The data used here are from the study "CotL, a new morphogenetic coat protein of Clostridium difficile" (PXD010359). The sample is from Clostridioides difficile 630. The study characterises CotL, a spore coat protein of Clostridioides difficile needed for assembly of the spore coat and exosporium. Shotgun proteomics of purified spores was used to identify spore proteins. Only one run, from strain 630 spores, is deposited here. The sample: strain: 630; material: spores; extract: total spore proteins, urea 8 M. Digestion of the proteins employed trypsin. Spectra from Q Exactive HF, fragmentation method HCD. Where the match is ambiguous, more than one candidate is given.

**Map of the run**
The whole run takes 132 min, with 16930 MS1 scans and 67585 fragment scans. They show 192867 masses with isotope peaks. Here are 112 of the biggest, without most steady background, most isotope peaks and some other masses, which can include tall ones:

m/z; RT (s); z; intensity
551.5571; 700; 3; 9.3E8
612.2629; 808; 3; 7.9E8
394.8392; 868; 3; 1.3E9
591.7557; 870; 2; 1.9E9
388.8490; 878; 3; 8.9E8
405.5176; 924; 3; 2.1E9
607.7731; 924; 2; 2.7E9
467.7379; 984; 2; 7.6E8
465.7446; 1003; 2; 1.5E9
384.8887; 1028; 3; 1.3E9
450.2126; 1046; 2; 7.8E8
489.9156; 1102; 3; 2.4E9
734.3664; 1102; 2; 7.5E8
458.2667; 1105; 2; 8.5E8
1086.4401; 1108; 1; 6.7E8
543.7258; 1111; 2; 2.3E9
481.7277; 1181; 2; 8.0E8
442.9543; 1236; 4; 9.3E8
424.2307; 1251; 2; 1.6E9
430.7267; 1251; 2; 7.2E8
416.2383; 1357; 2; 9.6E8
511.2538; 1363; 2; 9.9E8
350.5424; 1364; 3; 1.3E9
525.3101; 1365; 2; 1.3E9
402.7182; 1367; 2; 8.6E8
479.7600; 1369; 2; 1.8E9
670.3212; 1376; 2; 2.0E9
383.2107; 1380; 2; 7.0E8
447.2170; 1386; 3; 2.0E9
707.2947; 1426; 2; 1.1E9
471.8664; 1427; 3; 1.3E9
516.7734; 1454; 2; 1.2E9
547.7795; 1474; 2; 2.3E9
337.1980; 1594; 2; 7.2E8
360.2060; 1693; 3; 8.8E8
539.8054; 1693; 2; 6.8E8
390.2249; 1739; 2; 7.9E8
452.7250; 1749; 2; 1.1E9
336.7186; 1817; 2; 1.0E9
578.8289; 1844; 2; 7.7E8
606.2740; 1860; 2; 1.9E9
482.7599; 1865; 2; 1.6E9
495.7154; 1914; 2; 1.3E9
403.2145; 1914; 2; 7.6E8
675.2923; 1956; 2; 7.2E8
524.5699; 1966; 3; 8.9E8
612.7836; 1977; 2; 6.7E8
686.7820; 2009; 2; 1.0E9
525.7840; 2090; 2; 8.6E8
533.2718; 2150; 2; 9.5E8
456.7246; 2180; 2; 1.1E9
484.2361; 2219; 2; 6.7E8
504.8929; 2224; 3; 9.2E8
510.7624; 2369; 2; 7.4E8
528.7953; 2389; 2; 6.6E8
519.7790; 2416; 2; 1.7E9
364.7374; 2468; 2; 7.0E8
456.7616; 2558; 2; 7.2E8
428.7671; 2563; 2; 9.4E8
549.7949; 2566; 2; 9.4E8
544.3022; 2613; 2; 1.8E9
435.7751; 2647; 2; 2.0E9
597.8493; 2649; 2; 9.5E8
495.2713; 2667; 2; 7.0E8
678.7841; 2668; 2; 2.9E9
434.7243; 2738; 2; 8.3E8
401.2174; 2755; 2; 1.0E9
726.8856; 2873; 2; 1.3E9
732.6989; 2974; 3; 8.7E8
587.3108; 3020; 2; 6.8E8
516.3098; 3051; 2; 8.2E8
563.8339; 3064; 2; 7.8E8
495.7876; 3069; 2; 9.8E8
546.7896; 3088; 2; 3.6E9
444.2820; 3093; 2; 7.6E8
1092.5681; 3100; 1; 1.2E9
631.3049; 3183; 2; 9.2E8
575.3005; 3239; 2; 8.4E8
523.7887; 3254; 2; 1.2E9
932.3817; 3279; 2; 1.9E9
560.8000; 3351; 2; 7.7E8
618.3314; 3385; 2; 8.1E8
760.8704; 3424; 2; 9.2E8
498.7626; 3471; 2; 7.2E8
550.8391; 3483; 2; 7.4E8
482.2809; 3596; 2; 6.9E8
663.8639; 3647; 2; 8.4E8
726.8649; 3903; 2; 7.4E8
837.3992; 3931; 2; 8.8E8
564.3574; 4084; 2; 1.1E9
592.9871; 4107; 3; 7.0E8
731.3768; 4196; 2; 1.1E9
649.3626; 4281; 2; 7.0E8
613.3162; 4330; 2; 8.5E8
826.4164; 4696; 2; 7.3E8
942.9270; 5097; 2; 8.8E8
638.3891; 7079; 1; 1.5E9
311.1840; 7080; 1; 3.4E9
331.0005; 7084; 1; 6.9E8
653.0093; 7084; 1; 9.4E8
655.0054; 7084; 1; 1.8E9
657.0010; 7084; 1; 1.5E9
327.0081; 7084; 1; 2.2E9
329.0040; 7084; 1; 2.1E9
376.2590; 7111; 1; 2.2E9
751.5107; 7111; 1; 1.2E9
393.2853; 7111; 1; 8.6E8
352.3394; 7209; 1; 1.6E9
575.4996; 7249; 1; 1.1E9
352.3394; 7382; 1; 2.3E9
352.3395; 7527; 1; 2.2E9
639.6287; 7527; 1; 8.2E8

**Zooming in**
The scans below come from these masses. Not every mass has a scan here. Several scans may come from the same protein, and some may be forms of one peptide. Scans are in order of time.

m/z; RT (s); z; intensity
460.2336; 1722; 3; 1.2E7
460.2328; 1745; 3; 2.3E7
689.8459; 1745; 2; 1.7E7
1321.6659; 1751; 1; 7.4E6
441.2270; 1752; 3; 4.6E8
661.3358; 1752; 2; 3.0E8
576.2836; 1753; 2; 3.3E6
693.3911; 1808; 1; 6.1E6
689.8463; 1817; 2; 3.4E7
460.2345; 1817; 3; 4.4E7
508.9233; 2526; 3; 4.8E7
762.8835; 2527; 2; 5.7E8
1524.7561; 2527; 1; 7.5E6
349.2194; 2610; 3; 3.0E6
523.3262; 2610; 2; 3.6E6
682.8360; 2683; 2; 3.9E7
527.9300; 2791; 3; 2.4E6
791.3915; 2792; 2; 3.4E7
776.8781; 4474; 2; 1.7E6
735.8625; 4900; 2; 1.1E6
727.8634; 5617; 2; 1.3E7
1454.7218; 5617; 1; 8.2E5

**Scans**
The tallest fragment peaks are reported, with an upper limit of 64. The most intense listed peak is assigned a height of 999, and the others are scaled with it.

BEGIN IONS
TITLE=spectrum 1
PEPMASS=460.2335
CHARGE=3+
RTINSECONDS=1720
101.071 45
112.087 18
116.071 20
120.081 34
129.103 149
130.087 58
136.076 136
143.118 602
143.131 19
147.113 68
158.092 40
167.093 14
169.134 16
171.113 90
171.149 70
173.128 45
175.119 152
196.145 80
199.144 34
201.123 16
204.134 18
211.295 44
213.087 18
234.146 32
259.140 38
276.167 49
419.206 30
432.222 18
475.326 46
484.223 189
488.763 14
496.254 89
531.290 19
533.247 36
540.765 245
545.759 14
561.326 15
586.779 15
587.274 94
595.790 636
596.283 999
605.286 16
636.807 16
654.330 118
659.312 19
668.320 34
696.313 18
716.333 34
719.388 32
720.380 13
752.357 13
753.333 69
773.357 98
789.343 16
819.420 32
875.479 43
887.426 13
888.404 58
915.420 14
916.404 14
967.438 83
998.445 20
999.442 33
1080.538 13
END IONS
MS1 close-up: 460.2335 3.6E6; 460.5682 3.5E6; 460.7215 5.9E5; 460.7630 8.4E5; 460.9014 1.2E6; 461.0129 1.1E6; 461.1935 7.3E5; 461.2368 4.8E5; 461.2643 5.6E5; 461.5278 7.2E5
Top candidate: AVQLH[Carbamidomethyl]GGYGYTR - 0.90
From: Butyryl-CoA dehydrogenase (bcd2, Q18AQ1)
Marked peaks:
596.283: y10-NH3^2+
595.790: y10-H2O^2+
143.118: a2
540.765: y9^2+
484.223: y8^2+
175.119: y1
136.076: immonium Y
654.330: y11^2+
773.357: y7
171.113: b2
496.254: y4
967.438: y8
276.167: y2
101.071: immonium Q
158.092: y1-NH3
259.140: y2-NH3
716.333: y6
659.312: y5
112.087: immonium R-NH3
720.380: b7

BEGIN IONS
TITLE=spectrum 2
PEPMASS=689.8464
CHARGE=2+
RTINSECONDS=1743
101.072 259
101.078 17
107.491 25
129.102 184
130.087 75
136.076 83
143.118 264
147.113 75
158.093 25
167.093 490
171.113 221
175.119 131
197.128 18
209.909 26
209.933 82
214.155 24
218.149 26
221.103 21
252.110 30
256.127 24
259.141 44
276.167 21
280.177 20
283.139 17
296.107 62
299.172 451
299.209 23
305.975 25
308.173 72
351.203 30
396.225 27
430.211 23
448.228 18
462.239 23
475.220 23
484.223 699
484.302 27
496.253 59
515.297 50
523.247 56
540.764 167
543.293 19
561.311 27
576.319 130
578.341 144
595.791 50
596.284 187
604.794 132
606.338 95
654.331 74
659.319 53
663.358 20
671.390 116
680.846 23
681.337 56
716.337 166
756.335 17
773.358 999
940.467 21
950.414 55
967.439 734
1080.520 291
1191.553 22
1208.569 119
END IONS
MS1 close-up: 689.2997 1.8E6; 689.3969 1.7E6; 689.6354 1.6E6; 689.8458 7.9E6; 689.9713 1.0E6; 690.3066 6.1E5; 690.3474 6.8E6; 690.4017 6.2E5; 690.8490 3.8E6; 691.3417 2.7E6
Same neutral mass as scan 1, at another charge and at about the same time. Recurring here: that scan's y4, y5, y6, y7, y8, y8^2+, y9^2+ and y11^2+.
Top candidate: AVQLH[Carbamidomethyl]GGYGYTR - 0.90
From: Butyryl-CoA dehydrogenase (bcd2, Q18AQ1)
Marked peaks:
773.358: y7
967.439: y8
484.223: y8^2+
299.172: b3
1080.520: y9
143.118: a2
101.072: immonium Q
171.113: b2
596.284: y10-NH3^2+
540.764: y9^2+
716.337: y6
578.341: a5
604.794: y10^2+
175.119: y1
606.338: b5
136.076: immonium Y
654.331: y11^2+
308.173: internal-LH[Carbamidomethyl]
496.253: y4
681.337: prec-NH3^2+
950.414: y8-NH3
659.319: y5
595.791: y10-H2O^2+
259.141: y2-NH3
252.110: internal-H[Carbamidomethyl]G
158.093: y1-NH3
475.220: y8-H2O^2+
680.846: prec-H2O^2+
1191.553: y10-NH3
276.167: y2
940.467: b9
663.358: b6
280.177: internal-LH[Carbamidomethyl]-CO
756.335: y7-NH3

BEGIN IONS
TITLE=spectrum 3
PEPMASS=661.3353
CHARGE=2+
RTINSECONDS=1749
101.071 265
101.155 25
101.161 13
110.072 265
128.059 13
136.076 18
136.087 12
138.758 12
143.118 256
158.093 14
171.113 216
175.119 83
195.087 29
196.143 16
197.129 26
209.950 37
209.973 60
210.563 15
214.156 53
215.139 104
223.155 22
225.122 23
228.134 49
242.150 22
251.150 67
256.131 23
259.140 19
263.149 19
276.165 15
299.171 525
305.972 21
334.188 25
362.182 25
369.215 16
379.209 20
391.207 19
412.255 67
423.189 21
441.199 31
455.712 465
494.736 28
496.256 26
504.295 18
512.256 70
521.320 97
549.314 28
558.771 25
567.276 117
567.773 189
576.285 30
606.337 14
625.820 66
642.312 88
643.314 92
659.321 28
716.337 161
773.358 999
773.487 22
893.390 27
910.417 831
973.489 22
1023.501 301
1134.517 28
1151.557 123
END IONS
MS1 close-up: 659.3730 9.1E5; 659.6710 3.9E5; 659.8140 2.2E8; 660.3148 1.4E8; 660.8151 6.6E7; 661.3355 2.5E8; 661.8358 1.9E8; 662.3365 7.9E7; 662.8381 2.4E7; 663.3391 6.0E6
Compared with scan 2, the neutral mass is about 57.02 Da lighter. Shared peaks include that scan's b2, b3, y1, y2, y4, y5, y6 and y7. Moved by the same mass, divided by the ion's charge: that scan's b5 to 549.314, b6 to 606.337, y8 to 910.417, y8^2+ to 455.712, y9 to 1023.501.
Top candidate: AVQLHGGYGYTR - 0.99
From: Butyryl-CoA dehydrogenase (bcd2, Q18AQ1)
Marked peaks:
773.358: y7
910.417: y8
299.171: b3
455.712: y8^2+
1023.501: y9
101.071: immonium Q
110.072: immonium H
143.118: a2
171.113: b2
567.773: y10-NH3^2+
716.337: y6
1151.557: y10
567.276: y10-H2O^2+
521.320: a5
175.119: y1
512.256: y9^2+
412.255: b4
251.150: internal-LH
625.820: y11^2+
214.156: internal-QL-CO
228.134: internal-VQ
576.285: y10^2+
195.087: internal-HG
549.314: b5
659.321: y5
893.390: y8-NH3
496.256: y4
223.155: internal-LH-CO
242.150: internal-QL
379.209: internal-QLH
259.140: y2-NH3
136.076: immonium Y
276.165: y2
158.093: y1-NH3
606.337: b6

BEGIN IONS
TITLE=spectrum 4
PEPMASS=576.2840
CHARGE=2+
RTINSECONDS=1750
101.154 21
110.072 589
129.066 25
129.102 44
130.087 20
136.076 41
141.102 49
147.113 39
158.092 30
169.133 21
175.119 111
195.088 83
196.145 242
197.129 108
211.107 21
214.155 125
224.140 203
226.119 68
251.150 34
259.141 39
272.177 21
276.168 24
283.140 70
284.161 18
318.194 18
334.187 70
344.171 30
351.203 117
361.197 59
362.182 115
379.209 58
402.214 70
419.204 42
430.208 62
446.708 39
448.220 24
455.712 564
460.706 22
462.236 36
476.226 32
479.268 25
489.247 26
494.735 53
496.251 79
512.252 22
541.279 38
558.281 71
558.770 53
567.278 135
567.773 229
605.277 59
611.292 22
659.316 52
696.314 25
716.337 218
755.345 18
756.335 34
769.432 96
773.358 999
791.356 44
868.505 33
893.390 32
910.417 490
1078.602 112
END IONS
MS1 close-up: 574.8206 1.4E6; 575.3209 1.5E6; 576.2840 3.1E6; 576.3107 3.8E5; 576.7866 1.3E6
Compared with scan 3, the neutral mass is about 170.10 Da lighter. The two peak together, so the shorter may have broken off the longer in the ion source. Shared peaks include that scan's y2, y4, y5, y6, y7, y8, y8^2+ and y9^2+. Shifted by that mass: that scan's b5 to 379.209 (b3 here).
Top candidate: QLHGGYGYTR - 0.99
From: Butyryl-CoA dehydrogenase (bcd2, Q18AQ1)
Marked peaks:
773.358: y7
110.072: immonium H
455.712: y8^2+
910.417: y8
567.773: prec-NH3^2+
716.337: y6
224.140: b2-H2O
567.278: prec-H2O^2+
214.155: a2
362.182: b3-NH3
175.119: y1
195.088: internal-HG
496.251: y4
361.197: b3-H2O
379.209: b3
659.316: y5
419.204: b4-NH3
136.076: immonium Y
446.708: y8-H2O^2+
259.141: y2-NH3
756.335: y7-NH3
251.150: internal-LH
476.226: b5-NH3
893.390: y8-NH3
158.092: y1-NH3
696.314: b7-NH3
276.168: y2
512.252: y9^2+
755.345: y7-H2O

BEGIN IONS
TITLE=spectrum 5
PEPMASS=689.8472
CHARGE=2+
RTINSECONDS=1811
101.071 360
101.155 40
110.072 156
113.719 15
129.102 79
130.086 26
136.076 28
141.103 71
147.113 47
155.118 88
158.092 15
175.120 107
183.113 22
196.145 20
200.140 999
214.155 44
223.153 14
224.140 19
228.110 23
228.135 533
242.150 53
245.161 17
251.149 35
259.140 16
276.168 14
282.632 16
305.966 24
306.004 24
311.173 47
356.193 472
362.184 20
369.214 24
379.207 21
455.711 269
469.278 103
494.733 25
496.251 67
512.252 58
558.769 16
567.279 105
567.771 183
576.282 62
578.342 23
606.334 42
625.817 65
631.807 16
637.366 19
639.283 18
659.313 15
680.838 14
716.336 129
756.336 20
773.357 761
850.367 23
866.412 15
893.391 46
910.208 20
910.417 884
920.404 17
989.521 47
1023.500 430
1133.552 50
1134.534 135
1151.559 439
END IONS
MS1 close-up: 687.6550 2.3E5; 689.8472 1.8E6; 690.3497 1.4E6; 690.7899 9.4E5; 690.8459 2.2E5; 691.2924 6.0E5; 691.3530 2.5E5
The same neutral mass as scan 1, at another charge, but 2 min later. A modification may sit on another residue here, which would move the fragments between the two sites. Shared peaks include that scan's y1, y2, y4, y5, y6 and y7.
Top candidate: [Carbamidomethyl]-AVQLHGGYGYTR - 0.85; alternatively another sequence or form - 0.15
From: Butyryl-CoA dehydrogenase (bcd2, Q18AQ1)
Marked peaks:
200.140: a2
910.417: y8
773.357: y7
228.135: b2
356.193: b3
1151.559: y10
1023.500: y9
101.071: a1
455.711: y8^2+
567.771: y10-NH3^2+
110.072: immonium H
1134.534: y10-NH3
716.336: y6
175.120: y1
567.279: y10-H2O^2+
469.278: b4
496.251: y4
625.817: y11^2+
576.282: y10^2+
512.252: y9^2+
242.150: internal-QL
1133.552: y10-H2O
893.391: y8-NH3
214.155: internal-QL-CO
606.334: b5
251.149: internal-LH
136.076: immonium Y
578.342: a5
379.207: internal-QLH
756.336: y7-NH3
259.140: y2-NH3
158.092: y1-NH3
659.313: y5
866.412: b8-NH3
223.153: internal-LH-CO
680.838: prec-H2O^2+
276.168: y2

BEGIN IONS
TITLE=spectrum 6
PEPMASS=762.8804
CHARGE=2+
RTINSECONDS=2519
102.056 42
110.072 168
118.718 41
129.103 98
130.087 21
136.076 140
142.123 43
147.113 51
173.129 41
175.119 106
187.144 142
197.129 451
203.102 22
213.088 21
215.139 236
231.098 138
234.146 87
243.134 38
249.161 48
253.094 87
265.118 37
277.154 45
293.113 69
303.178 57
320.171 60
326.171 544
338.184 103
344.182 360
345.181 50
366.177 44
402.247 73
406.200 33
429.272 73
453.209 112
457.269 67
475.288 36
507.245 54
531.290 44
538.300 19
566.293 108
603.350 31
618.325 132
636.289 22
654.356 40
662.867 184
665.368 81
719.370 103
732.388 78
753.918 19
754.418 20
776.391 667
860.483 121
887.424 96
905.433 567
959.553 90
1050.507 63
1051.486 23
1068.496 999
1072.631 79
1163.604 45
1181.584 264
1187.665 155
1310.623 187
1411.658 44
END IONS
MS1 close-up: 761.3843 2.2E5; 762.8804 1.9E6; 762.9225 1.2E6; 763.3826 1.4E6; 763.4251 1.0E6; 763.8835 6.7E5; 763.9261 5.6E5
Top candidate: ITEIYEGTSEVQR - 0.99
From: Butyryl-CoA dehydrogenase (bcd2, Q18AQ1)
Marked peaks:
1068.496: y9
776.391: y7
905.433: y8
326.171: b3-H2O
197.129: b2-H2O
344.182: b3
1181.584: y10
215.139: b2
1310.623: y11
187.144: a2
136.076: immonium Y
231.098: internal-TE
618.325: y5
175.119: y1
719.370: y6
887.424: y8-H2O
429.272: a4
402.247: y3
293.113: internal-YE
457.269: b4
303.178: y2
507.245: internal-TEIY
249.161: internal-IY-CO
277.154: internal-IY
531.290: y4
102.056: immonium E
243.134: internal-EI
265.118: internal-YE-CO
406.200: internal-EIY
203.102: internal-TE-CO
213.088: internal-TE-H2O
Looks chimeric with: SLHDLVKEQLQSK, 2+, precursor 762.92. Ions: y1 147.113, y2 234.146, b3 338.184, b4 453.209, y4 475.288, b5 566.293, y5 603.350, b6 665.368, y6 732.388, y7 860.483, y8 959.553, y9 1072.631, y10 1187.665

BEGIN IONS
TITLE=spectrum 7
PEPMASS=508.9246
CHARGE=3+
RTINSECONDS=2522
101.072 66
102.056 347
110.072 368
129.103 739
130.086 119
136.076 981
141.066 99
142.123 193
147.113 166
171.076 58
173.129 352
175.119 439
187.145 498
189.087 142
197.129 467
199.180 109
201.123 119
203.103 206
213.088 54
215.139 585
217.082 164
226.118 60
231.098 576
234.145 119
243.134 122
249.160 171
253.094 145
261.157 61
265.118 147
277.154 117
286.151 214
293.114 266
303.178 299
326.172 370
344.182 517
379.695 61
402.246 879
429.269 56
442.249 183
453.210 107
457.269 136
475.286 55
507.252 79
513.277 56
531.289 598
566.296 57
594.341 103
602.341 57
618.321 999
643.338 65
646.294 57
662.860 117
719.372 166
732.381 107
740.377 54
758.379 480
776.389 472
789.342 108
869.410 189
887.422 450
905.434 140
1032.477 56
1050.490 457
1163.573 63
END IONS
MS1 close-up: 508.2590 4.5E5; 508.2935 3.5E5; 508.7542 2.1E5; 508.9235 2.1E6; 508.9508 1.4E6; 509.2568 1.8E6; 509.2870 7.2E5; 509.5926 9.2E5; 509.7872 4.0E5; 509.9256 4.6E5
Same neutral mass as scan 6, in a different charge state and at about the same time. Shared peaks include that scan's y1, y2, y3, y4, y5, y6, y7 and y8.
Top candidate: ITEIYEGTSEVQR - 0.99
From: Butyryl-CoA dehydrogenase (bcd2, Q18AQ1)
Marked peaks:
618.321: y5
136.076: immonium Y
402.246: y3
531.289: y4
215.139: b2
231.098: internal-TE
344.182: b3
187.145: a2
758.379: y7-H2O
776.389: y7
197.129: b2-H2O
1050.490: y9-H2O
887.422: y8-H2O
175.119: y1
326.172: b3-H2O
102.056: immonium E
303.178: y2
293.114: internal-YE
286.151: y2-NH3
203.103: internal-TE-CO
249.160: internal-IY-CO
719.372: y6
217.082: internal-SE
265.118: internal-YE-CO
189.087: internal-TS
905.434: y8
457.269: b4
243.134: internal-EI
277.154: internal-IY
101.072: immonium Q
1163.573: y10-H2O
379.695: y7-H2O^2+
171.076: internal-TS-H2O
429.269: a4
513.277: y4-H2O
213.088: internal-TE-H2O

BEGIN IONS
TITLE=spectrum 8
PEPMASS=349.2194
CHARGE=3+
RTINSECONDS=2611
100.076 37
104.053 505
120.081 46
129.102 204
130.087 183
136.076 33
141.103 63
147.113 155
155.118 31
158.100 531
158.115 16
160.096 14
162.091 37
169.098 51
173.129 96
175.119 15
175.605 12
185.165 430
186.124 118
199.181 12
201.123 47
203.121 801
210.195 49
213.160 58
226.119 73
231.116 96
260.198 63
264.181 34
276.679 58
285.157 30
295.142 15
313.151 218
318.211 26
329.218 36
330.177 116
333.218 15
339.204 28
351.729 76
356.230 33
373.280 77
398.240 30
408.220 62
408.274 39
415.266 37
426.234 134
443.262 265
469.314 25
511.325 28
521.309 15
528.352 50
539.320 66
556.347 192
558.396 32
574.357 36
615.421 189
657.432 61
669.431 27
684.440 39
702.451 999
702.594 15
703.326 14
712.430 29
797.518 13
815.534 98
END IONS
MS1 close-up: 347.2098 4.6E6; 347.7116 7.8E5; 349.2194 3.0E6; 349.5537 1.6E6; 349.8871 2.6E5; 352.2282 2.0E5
Top candidate: MVISGK[Carbamidomethyl]LLK - 0.90
From: Butyryl-CoA dehydrogenase (bcd2, Q18AQ1)
Marked peaks:
702.451: y6
203.121: a2
104.053: immonium M
185.165: internal-VI-CO
443.262: internal-ISGK[Carbamidomethyl]
129.102: y1-H2O
615.421: y5
130.087: y1-NH3
147.113: y1
330.177: internal-SGK[Carbamidomethyl]
815.534: y7
231.116: b2
173.129: internal-IS-CO
373.280: y3
351.729: y6^2+
260.198: y2
213.160: internal-VI
201.123: internal-IS
408.274: y7^2+
684.440: y6-H2O
356.230: internal-GK[Carbamidomethyl]L
558.396: y4
469.314: internal-GK[Carbamidomethyl]LL
797.518: y7-H2O

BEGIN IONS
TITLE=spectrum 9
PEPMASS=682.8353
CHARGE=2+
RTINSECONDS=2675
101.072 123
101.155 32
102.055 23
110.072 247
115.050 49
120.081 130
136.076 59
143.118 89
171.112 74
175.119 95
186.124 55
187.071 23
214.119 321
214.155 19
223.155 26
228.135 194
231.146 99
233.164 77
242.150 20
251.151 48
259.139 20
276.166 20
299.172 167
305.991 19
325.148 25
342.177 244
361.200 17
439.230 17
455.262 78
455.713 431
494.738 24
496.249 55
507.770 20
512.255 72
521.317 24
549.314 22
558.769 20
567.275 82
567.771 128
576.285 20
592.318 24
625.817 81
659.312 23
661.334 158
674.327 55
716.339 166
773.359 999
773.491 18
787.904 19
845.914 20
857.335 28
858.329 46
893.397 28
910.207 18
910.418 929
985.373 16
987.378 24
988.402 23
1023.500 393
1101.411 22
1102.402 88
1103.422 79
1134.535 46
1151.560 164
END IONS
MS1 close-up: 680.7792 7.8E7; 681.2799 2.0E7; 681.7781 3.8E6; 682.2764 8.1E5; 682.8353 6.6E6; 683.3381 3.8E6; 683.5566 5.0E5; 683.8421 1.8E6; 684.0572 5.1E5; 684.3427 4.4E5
Relative to scan 2, the neutral mass is about 14.02 Da lighter. Recurring here: that scan's y1, y2, y4, y5, y6 and y7. Shifted by that mass: that scan's b5 to 592.318.
Top candidate: [Carbamyl]-AVQLHGGYGYTR - 0.85; alternatively another sequence or form - 0.15
From: Butyryl-CoA dehydrogenase (bcd2, Q18AQ1)
Marked peaks:
773.359: y7
910.418: y8
455.713: y8^2+
1023.500: y9
214.119: b2
110.072: immonium H
342.177: b3
228.135: internal-VQ
716.339: y6
1151.560: y10
567.771: y10-NH3^2+
101.072: immonium Q
175.119: y1
567.275: y10-H2O^2+
625.817: y11^2+
455.262: b4
512.255: y9^2+
136.076: immonium Y
674.327: prec-NH3^2+
186.124: a2
496.249: y4
115.050: b1
251.151: internal-LH
1134.535: y10-NH3
893.397: y8-NH3
223.155: internal-LH-CO
325.148: b3-NH3
592.318: b5
659.312: y5
276.166: y2
242.150: internal-QL
576.285: y10^2+
259.139: y2-NH3
214.155: internal-QL-CO
439.230: y3

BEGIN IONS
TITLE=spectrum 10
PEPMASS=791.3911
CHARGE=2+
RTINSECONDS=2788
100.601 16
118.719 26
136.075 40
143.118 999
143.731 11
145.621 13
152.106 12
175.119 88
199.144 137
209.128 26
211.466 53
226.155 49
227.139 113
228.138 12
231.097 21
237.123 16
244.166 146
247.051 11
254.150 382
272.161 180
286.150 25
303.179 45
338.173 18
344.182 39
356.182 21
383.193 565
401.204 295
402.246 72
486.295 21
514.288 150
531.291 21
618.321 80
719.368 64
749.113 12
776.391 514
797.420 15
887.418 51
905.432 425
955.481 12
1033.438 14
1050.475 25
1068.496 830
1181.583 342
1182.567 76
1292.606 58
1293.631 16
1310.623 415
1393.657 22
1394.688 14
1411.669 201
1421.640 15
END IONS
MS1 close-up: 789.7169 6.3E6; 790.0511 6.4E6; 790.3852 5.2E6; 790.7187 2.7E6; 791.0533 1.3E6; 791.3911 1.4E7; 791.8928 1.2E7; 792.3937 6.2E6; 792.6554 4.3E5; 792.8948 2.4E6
Relative to scan 7, this peptide measures about 57.02 Da heavier. Shared peaks include that scan's y1, y2, y3, y4, y5, y6, y7 and y8. Moved by the same mass: that scan's b2 to 272.161, b3 to 401.204, b4 to 514.288.
Top candidate: [Carbamidomethyl]-ITEIYEGTSEVQR - 0.80; alternatively another sequence or form - 0.20
From: Butyryl-CoA dehydrogenase (bcd2, Q18AQ1), if the peptide is right
Marked peaks:
143.118: a1
1068.496: y9
383.193: b3-H2O
776.391: y7
905.432: y8
1310.623: y11
254.150: b2-H2O
1181.583: y10
401.204: b3
1411.669: y12
272.161: b2
514.288: b4
244.166: a2
175.119: y1
618.321: y5
402.246: y3
719.368: y6
1292.606: y11-H2O
887.418: y8-H2O
303.179: y2
136.075: immonium Y
344.182: internal-TEI
286.150: y2-NH3
1393.657: y12-H2O
486.295: a4
531.291: y4
231.097: internal-TE

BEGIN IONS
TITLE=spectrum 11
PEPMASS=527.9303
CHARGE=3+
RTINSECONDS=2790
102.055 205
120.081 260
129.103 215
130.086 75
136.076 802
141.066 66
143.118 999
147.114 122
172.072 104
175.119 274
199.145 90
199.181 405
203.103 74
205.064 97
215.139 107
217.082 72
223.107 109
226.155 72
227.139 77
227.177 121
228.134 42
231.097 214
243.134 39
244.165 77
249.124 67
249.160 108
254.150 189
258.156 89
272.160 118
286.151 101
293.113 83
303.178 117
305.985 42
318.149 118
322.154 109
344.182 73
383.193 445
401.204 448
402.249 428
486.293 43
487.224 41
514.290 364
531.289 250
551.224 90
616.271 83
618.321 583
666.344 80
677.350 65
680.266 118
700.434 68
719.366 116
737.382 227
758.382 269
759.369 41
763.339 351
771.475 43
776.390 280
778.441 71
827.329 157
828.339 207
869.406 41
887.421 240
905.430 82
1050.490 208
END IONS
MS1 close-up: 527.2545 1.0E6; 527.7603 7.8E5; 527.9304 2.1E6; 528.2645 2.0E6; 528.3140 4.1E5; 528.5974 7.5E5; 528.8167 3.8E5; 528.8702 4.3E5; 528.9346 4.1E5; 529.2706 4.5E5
Compared with scan 7, the neutral mass is about 57.02 Da heavier. The peaks in common include that scan's y1, y2, y3, y4, y5, y6, y7 and y8. Moved by the same mass: that scan's b2 to 272.160, b3 to 401.204, b4 to 514.290.
Top candidate: [Carbamidomethyl]-ITEIYEGTSEVQR - 0.75; alternatively another sequence or form - 0.25
From: Butyryl-CoA dehydrogenase (bcd2, Q18AQ1), if the peptide is right
Marked peaks:
143.118: a1
136.076: immonium Y
618.321: y5
401.204: b3
383.193: b3-H2O
402.249: y3
514.290: b4
776.390: y7
175.119: y1
758.382: y7-H2O
531.289: y4
887.421: y8-H2O
231.097: internal-TE
1050.490: y9-H2O
102.055: immonium E
254.150: b2-H2O
272.160: b2
303.178: y2
719.366: y6
215.139: internal-EI-CO
286.151: y2-NH3
293.113: internal-YE
905.430: y8
244.165: a2
203.103: internal-TE-CO
344.182: internal-TEI
217.082: internal-SE
677.350: b5
486.293: a4
228.134: internal-VQ
759.369: y7-NH3
243.134: internal-EI

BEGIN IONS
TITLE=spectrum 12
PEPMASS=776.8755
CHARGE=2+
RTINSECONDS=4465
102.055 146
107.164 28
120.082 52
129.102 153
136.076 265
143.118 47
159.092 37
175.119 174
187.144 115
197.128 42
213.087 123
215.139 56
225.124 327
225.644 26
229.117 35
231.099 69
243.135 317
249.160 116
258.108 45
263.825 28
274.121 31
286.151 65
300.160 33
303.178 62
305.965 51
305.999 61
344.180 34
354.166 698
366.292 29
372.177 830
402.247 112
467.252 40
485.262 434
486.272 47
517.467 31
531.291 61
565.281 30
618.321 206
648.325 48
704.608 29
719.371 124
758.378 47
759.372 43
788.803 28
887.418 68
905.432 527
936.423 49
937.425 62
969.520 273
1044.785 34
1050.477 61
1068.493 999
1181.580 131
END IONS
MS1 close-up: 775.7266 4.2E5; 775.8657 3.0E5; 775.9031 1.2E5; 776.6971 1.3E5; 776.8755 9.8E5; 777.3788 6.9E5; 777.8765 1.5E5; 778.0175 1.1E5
Compared with scan 7, this peptide measures about 27.98 Da heavier. The peaks in common include scan 7's y1, y2, y3, y4, y5, y6 and y8. Moved by the same mass: scan 7's b4 to 485.262.
Top candidate: [Formyl]-ITEIYEGTSEVQR - 0.90
From: Butyryl-CoA dehydrogenase (bcd2, Q18AQ1)
Marked peaks:
1068.493: y9
372.177: b3
354.166: b3-H2O
905.432: y8
485.262: b4
225.124: b2-H2O
243.135: b2
136.076: immonium Y
618.321: y5
175.119: y1
102.055: immonium E
1181.580: y10
719.371: y6
213.087: internal-TE-H2O
402.247: y3
231.099: internal-TE
887.418: y8-H2O
286.151: y2-NH3
303.178: y2
531.291: y4
215.139: a2
648.325: b5
758.378: y7-H2O
759.372: y7-NH3
467.252: b4-H2O
229.117: internal-EV
344.180: a3

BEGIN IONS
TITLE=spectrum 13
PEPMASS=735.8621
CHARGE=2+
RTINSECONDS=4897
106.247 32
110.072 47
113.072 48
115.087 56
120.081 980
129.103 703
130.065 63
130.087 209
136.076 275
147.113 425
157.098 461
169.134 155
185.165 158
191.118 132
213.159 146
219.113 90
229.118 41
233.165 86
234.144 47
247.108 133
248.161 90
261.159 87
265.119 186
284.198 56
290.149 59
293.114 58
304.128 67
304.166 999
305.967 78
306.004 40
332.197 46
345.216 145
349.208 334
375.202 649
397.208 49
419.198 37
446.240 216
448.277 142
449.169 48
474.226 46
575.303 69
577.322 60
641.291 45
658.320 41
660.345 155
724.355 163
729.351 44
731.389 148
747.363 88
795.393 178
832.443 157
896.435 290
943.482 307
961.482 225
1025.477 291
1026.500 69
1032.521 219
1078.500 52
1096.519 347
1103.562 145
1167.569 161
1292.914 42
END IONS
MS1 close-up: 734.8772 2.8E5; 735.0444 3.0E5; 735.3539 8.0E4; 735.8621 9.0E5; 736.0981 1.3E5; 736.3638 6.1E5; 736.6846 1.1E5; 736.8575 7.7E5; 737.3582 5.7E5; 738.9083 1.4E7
Top candidate: [Carbamyl]-LFAAETAM[Oxidation]EVTTK - 0.90
From: Butyryl-CoA dehydrogenase (bcd2, Q18AQ1)
Marked peaks:
304.166: b2
120.081: immonium F
129.103: a1
375.202: b3
157.098: b1
147.113: y1
1096.519: y10
349.208: y3
1025.477: y9
896.435: y8
961.482: y9-CH4SO
1032.521: y10-CH4SO
446.240: b4
130.087: y1-NH3
795.393: y7
724.355: y6
832.443: y8-CH4SO
731.389: y7-CH4SO
1103.562: y11-CH4SO
448.277: y4
191.118: internal-FA-CO
219.113: internal-FA
248.161: y2
747.363: b7
577.322: y5
290.149: internal-FAA
1078.500: y10-H2O
449.169: internal-ETAM[Oxidation]
729.351: b7-H2O
658.320: b6-H2O
229.118: internal-EV

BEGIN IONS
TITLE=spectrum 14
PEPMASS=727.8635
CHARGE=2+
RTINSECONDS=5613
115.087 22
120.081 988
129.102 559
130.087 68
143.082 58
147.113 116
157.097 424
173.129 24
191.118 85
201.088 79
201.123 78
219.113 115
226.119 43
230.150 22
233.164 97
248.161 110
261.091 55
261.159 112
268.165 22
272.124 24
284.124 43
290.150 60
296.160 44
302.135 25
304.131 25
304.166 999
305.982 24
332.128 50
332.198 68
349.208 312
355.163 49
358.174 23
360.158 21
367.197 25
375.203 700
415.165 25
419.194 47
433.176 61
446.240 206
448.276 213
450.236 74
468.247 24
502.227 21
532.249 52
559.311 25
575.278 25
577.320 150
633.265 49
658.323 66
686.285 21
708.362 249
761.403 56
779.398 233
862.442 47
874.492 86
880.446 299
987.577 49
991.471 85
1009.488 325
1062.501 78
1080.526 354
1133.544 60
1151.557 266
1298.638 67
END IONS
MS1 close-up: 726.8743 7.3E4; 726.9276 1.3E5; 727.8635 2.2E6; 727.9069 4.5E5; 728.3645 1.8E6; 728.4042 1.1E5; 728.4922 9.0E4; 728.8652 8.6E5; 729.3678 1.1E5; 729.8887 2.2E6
Against scan 13, the neutral mass is about 16.00 Da lighter. Recurring here: scan 13's b2, b3, b4, y1, y2, y3, y4 and y5. Moved by the same mass: that scan's y6 to 708.362, y7 to 779.398, y8 to 880.446, y9 to 1009.488, y10 to 1080.526.
Top candidate: [Carbamyl]-LFAAETAMEVTTK - 0.90
From: Butyryl-CoA dehydrogenase (bcd2, Q18AQ1)
Marked peaks:
304.166: b2
120.081: immonium F
375.203: b3
129.102: a1
157.097: b1
1080.526: y10
1009.488: y9
349.208: y3
880.446: y8
1151.557: y11
708.362: y6
779.398: y7
448.276: y4
446.240: b4
577.320: y5
147.113: y1
219.113: internal-FA
248.161: y2
191.118: internal-FA-CO
991.471: y9-H2O
201.088: internal-AE
201.123: internal-VT
130.087: y1-NH3
1298.638: y12
658.323: b6-H2O
433.176: internal-ETAM
1133.544: y11-H2O
290.150: internal-FAA
143.082: internal-AA
261.091: internal-ME
532.249: y10-NH3^2+
332.128: internal-AME
862.442: y8-H2O
419.194: internal-FAAE
284.124: internal-AET-H2O
304.131: internal-TAM
302.135: internal-AET
559.311: y5-H2O
575.278: b5
173.129: internal-VT-CO
272.124: internal-AAE
115.087: internal-AA-CO
230.150: y2-H2O
360.158: internal-MEV

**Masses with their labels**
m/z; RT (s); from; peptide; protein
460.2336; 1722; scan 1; AVQLH[Carbamidomethyl]GGYGYTR; bcd2
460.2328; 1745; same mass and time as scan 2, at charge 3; AVQLH[Carbamidomethyl]GGYGYTR; bcd2
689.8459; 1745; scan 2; AVQLH[Carbamidomethyl]GGYGYTR; bcd2
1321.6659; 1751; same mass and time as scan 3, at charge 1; AVQLHGGYGYTR; bcd2
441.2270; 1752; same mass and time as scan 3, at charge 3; AVQLHGGYGYTR; bcd2
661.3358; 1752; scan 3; AVQLHGGYGYTR; bcd2
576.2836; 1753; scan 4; QLHGGYGYTR; bcd2
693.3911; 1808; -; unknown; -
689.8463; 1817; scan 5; [Carbamidomethyl]-AVQLHGGYGYTR; bcd2
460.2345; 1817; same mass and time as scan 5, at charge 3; [Carbamidomethyl]-AVQLHGGYGYTR; bcd2
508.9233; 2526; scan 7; ITEIYEGTSEVQR; bcd2
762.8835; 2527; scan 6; ITEIYEGTSEVQR; bcd2
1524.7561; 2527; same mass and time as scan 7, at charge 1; ITEIYEGTSEVQR; bcd2
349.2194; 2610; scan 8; MVISGK[Carbamidomethyl]LLK; bcd2
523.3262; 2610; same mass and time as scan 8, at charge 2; MVISGK[Carbamidomethyl]LLK; bcd2
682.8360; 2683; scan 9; [Carbamyl]-AVQLHGGYGYTR; bcd2
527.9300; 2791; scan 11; [Carbamidomethyl]-ITEIYEGTSEVQR (uncertain); bcd2, if the peptide is right
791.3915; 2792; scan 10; [Carbamidomethyl]-ITEIYEGTSEVQR (uncertain); bcd2, if the peptide is right
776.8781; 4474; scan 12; [Formyl]-ITEIYEGTSEVQR; bcd2
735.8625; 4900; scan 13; [Carbamyl]-LFAAETAM[Oxidation]EVTTK; bcd2
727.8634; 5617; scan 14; [Carbamyl]-LFAAETAMEVTTK; bcd2
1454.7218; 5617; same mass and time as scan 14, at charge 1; [Carbamyl]-LFAAETAMEVTTK; bcd2

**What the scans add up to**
- Scans 1, 2, 3, 4, 5, 6, 7, 8, 9, 12, 13 and 14: 5 peptides of Butyryl-CoA dehydrogenase (bcd2, Q18AQ1). These scans cover residues 320-344 and 357-378 of its 378 residues. Scans 10 and 11 may belong here too.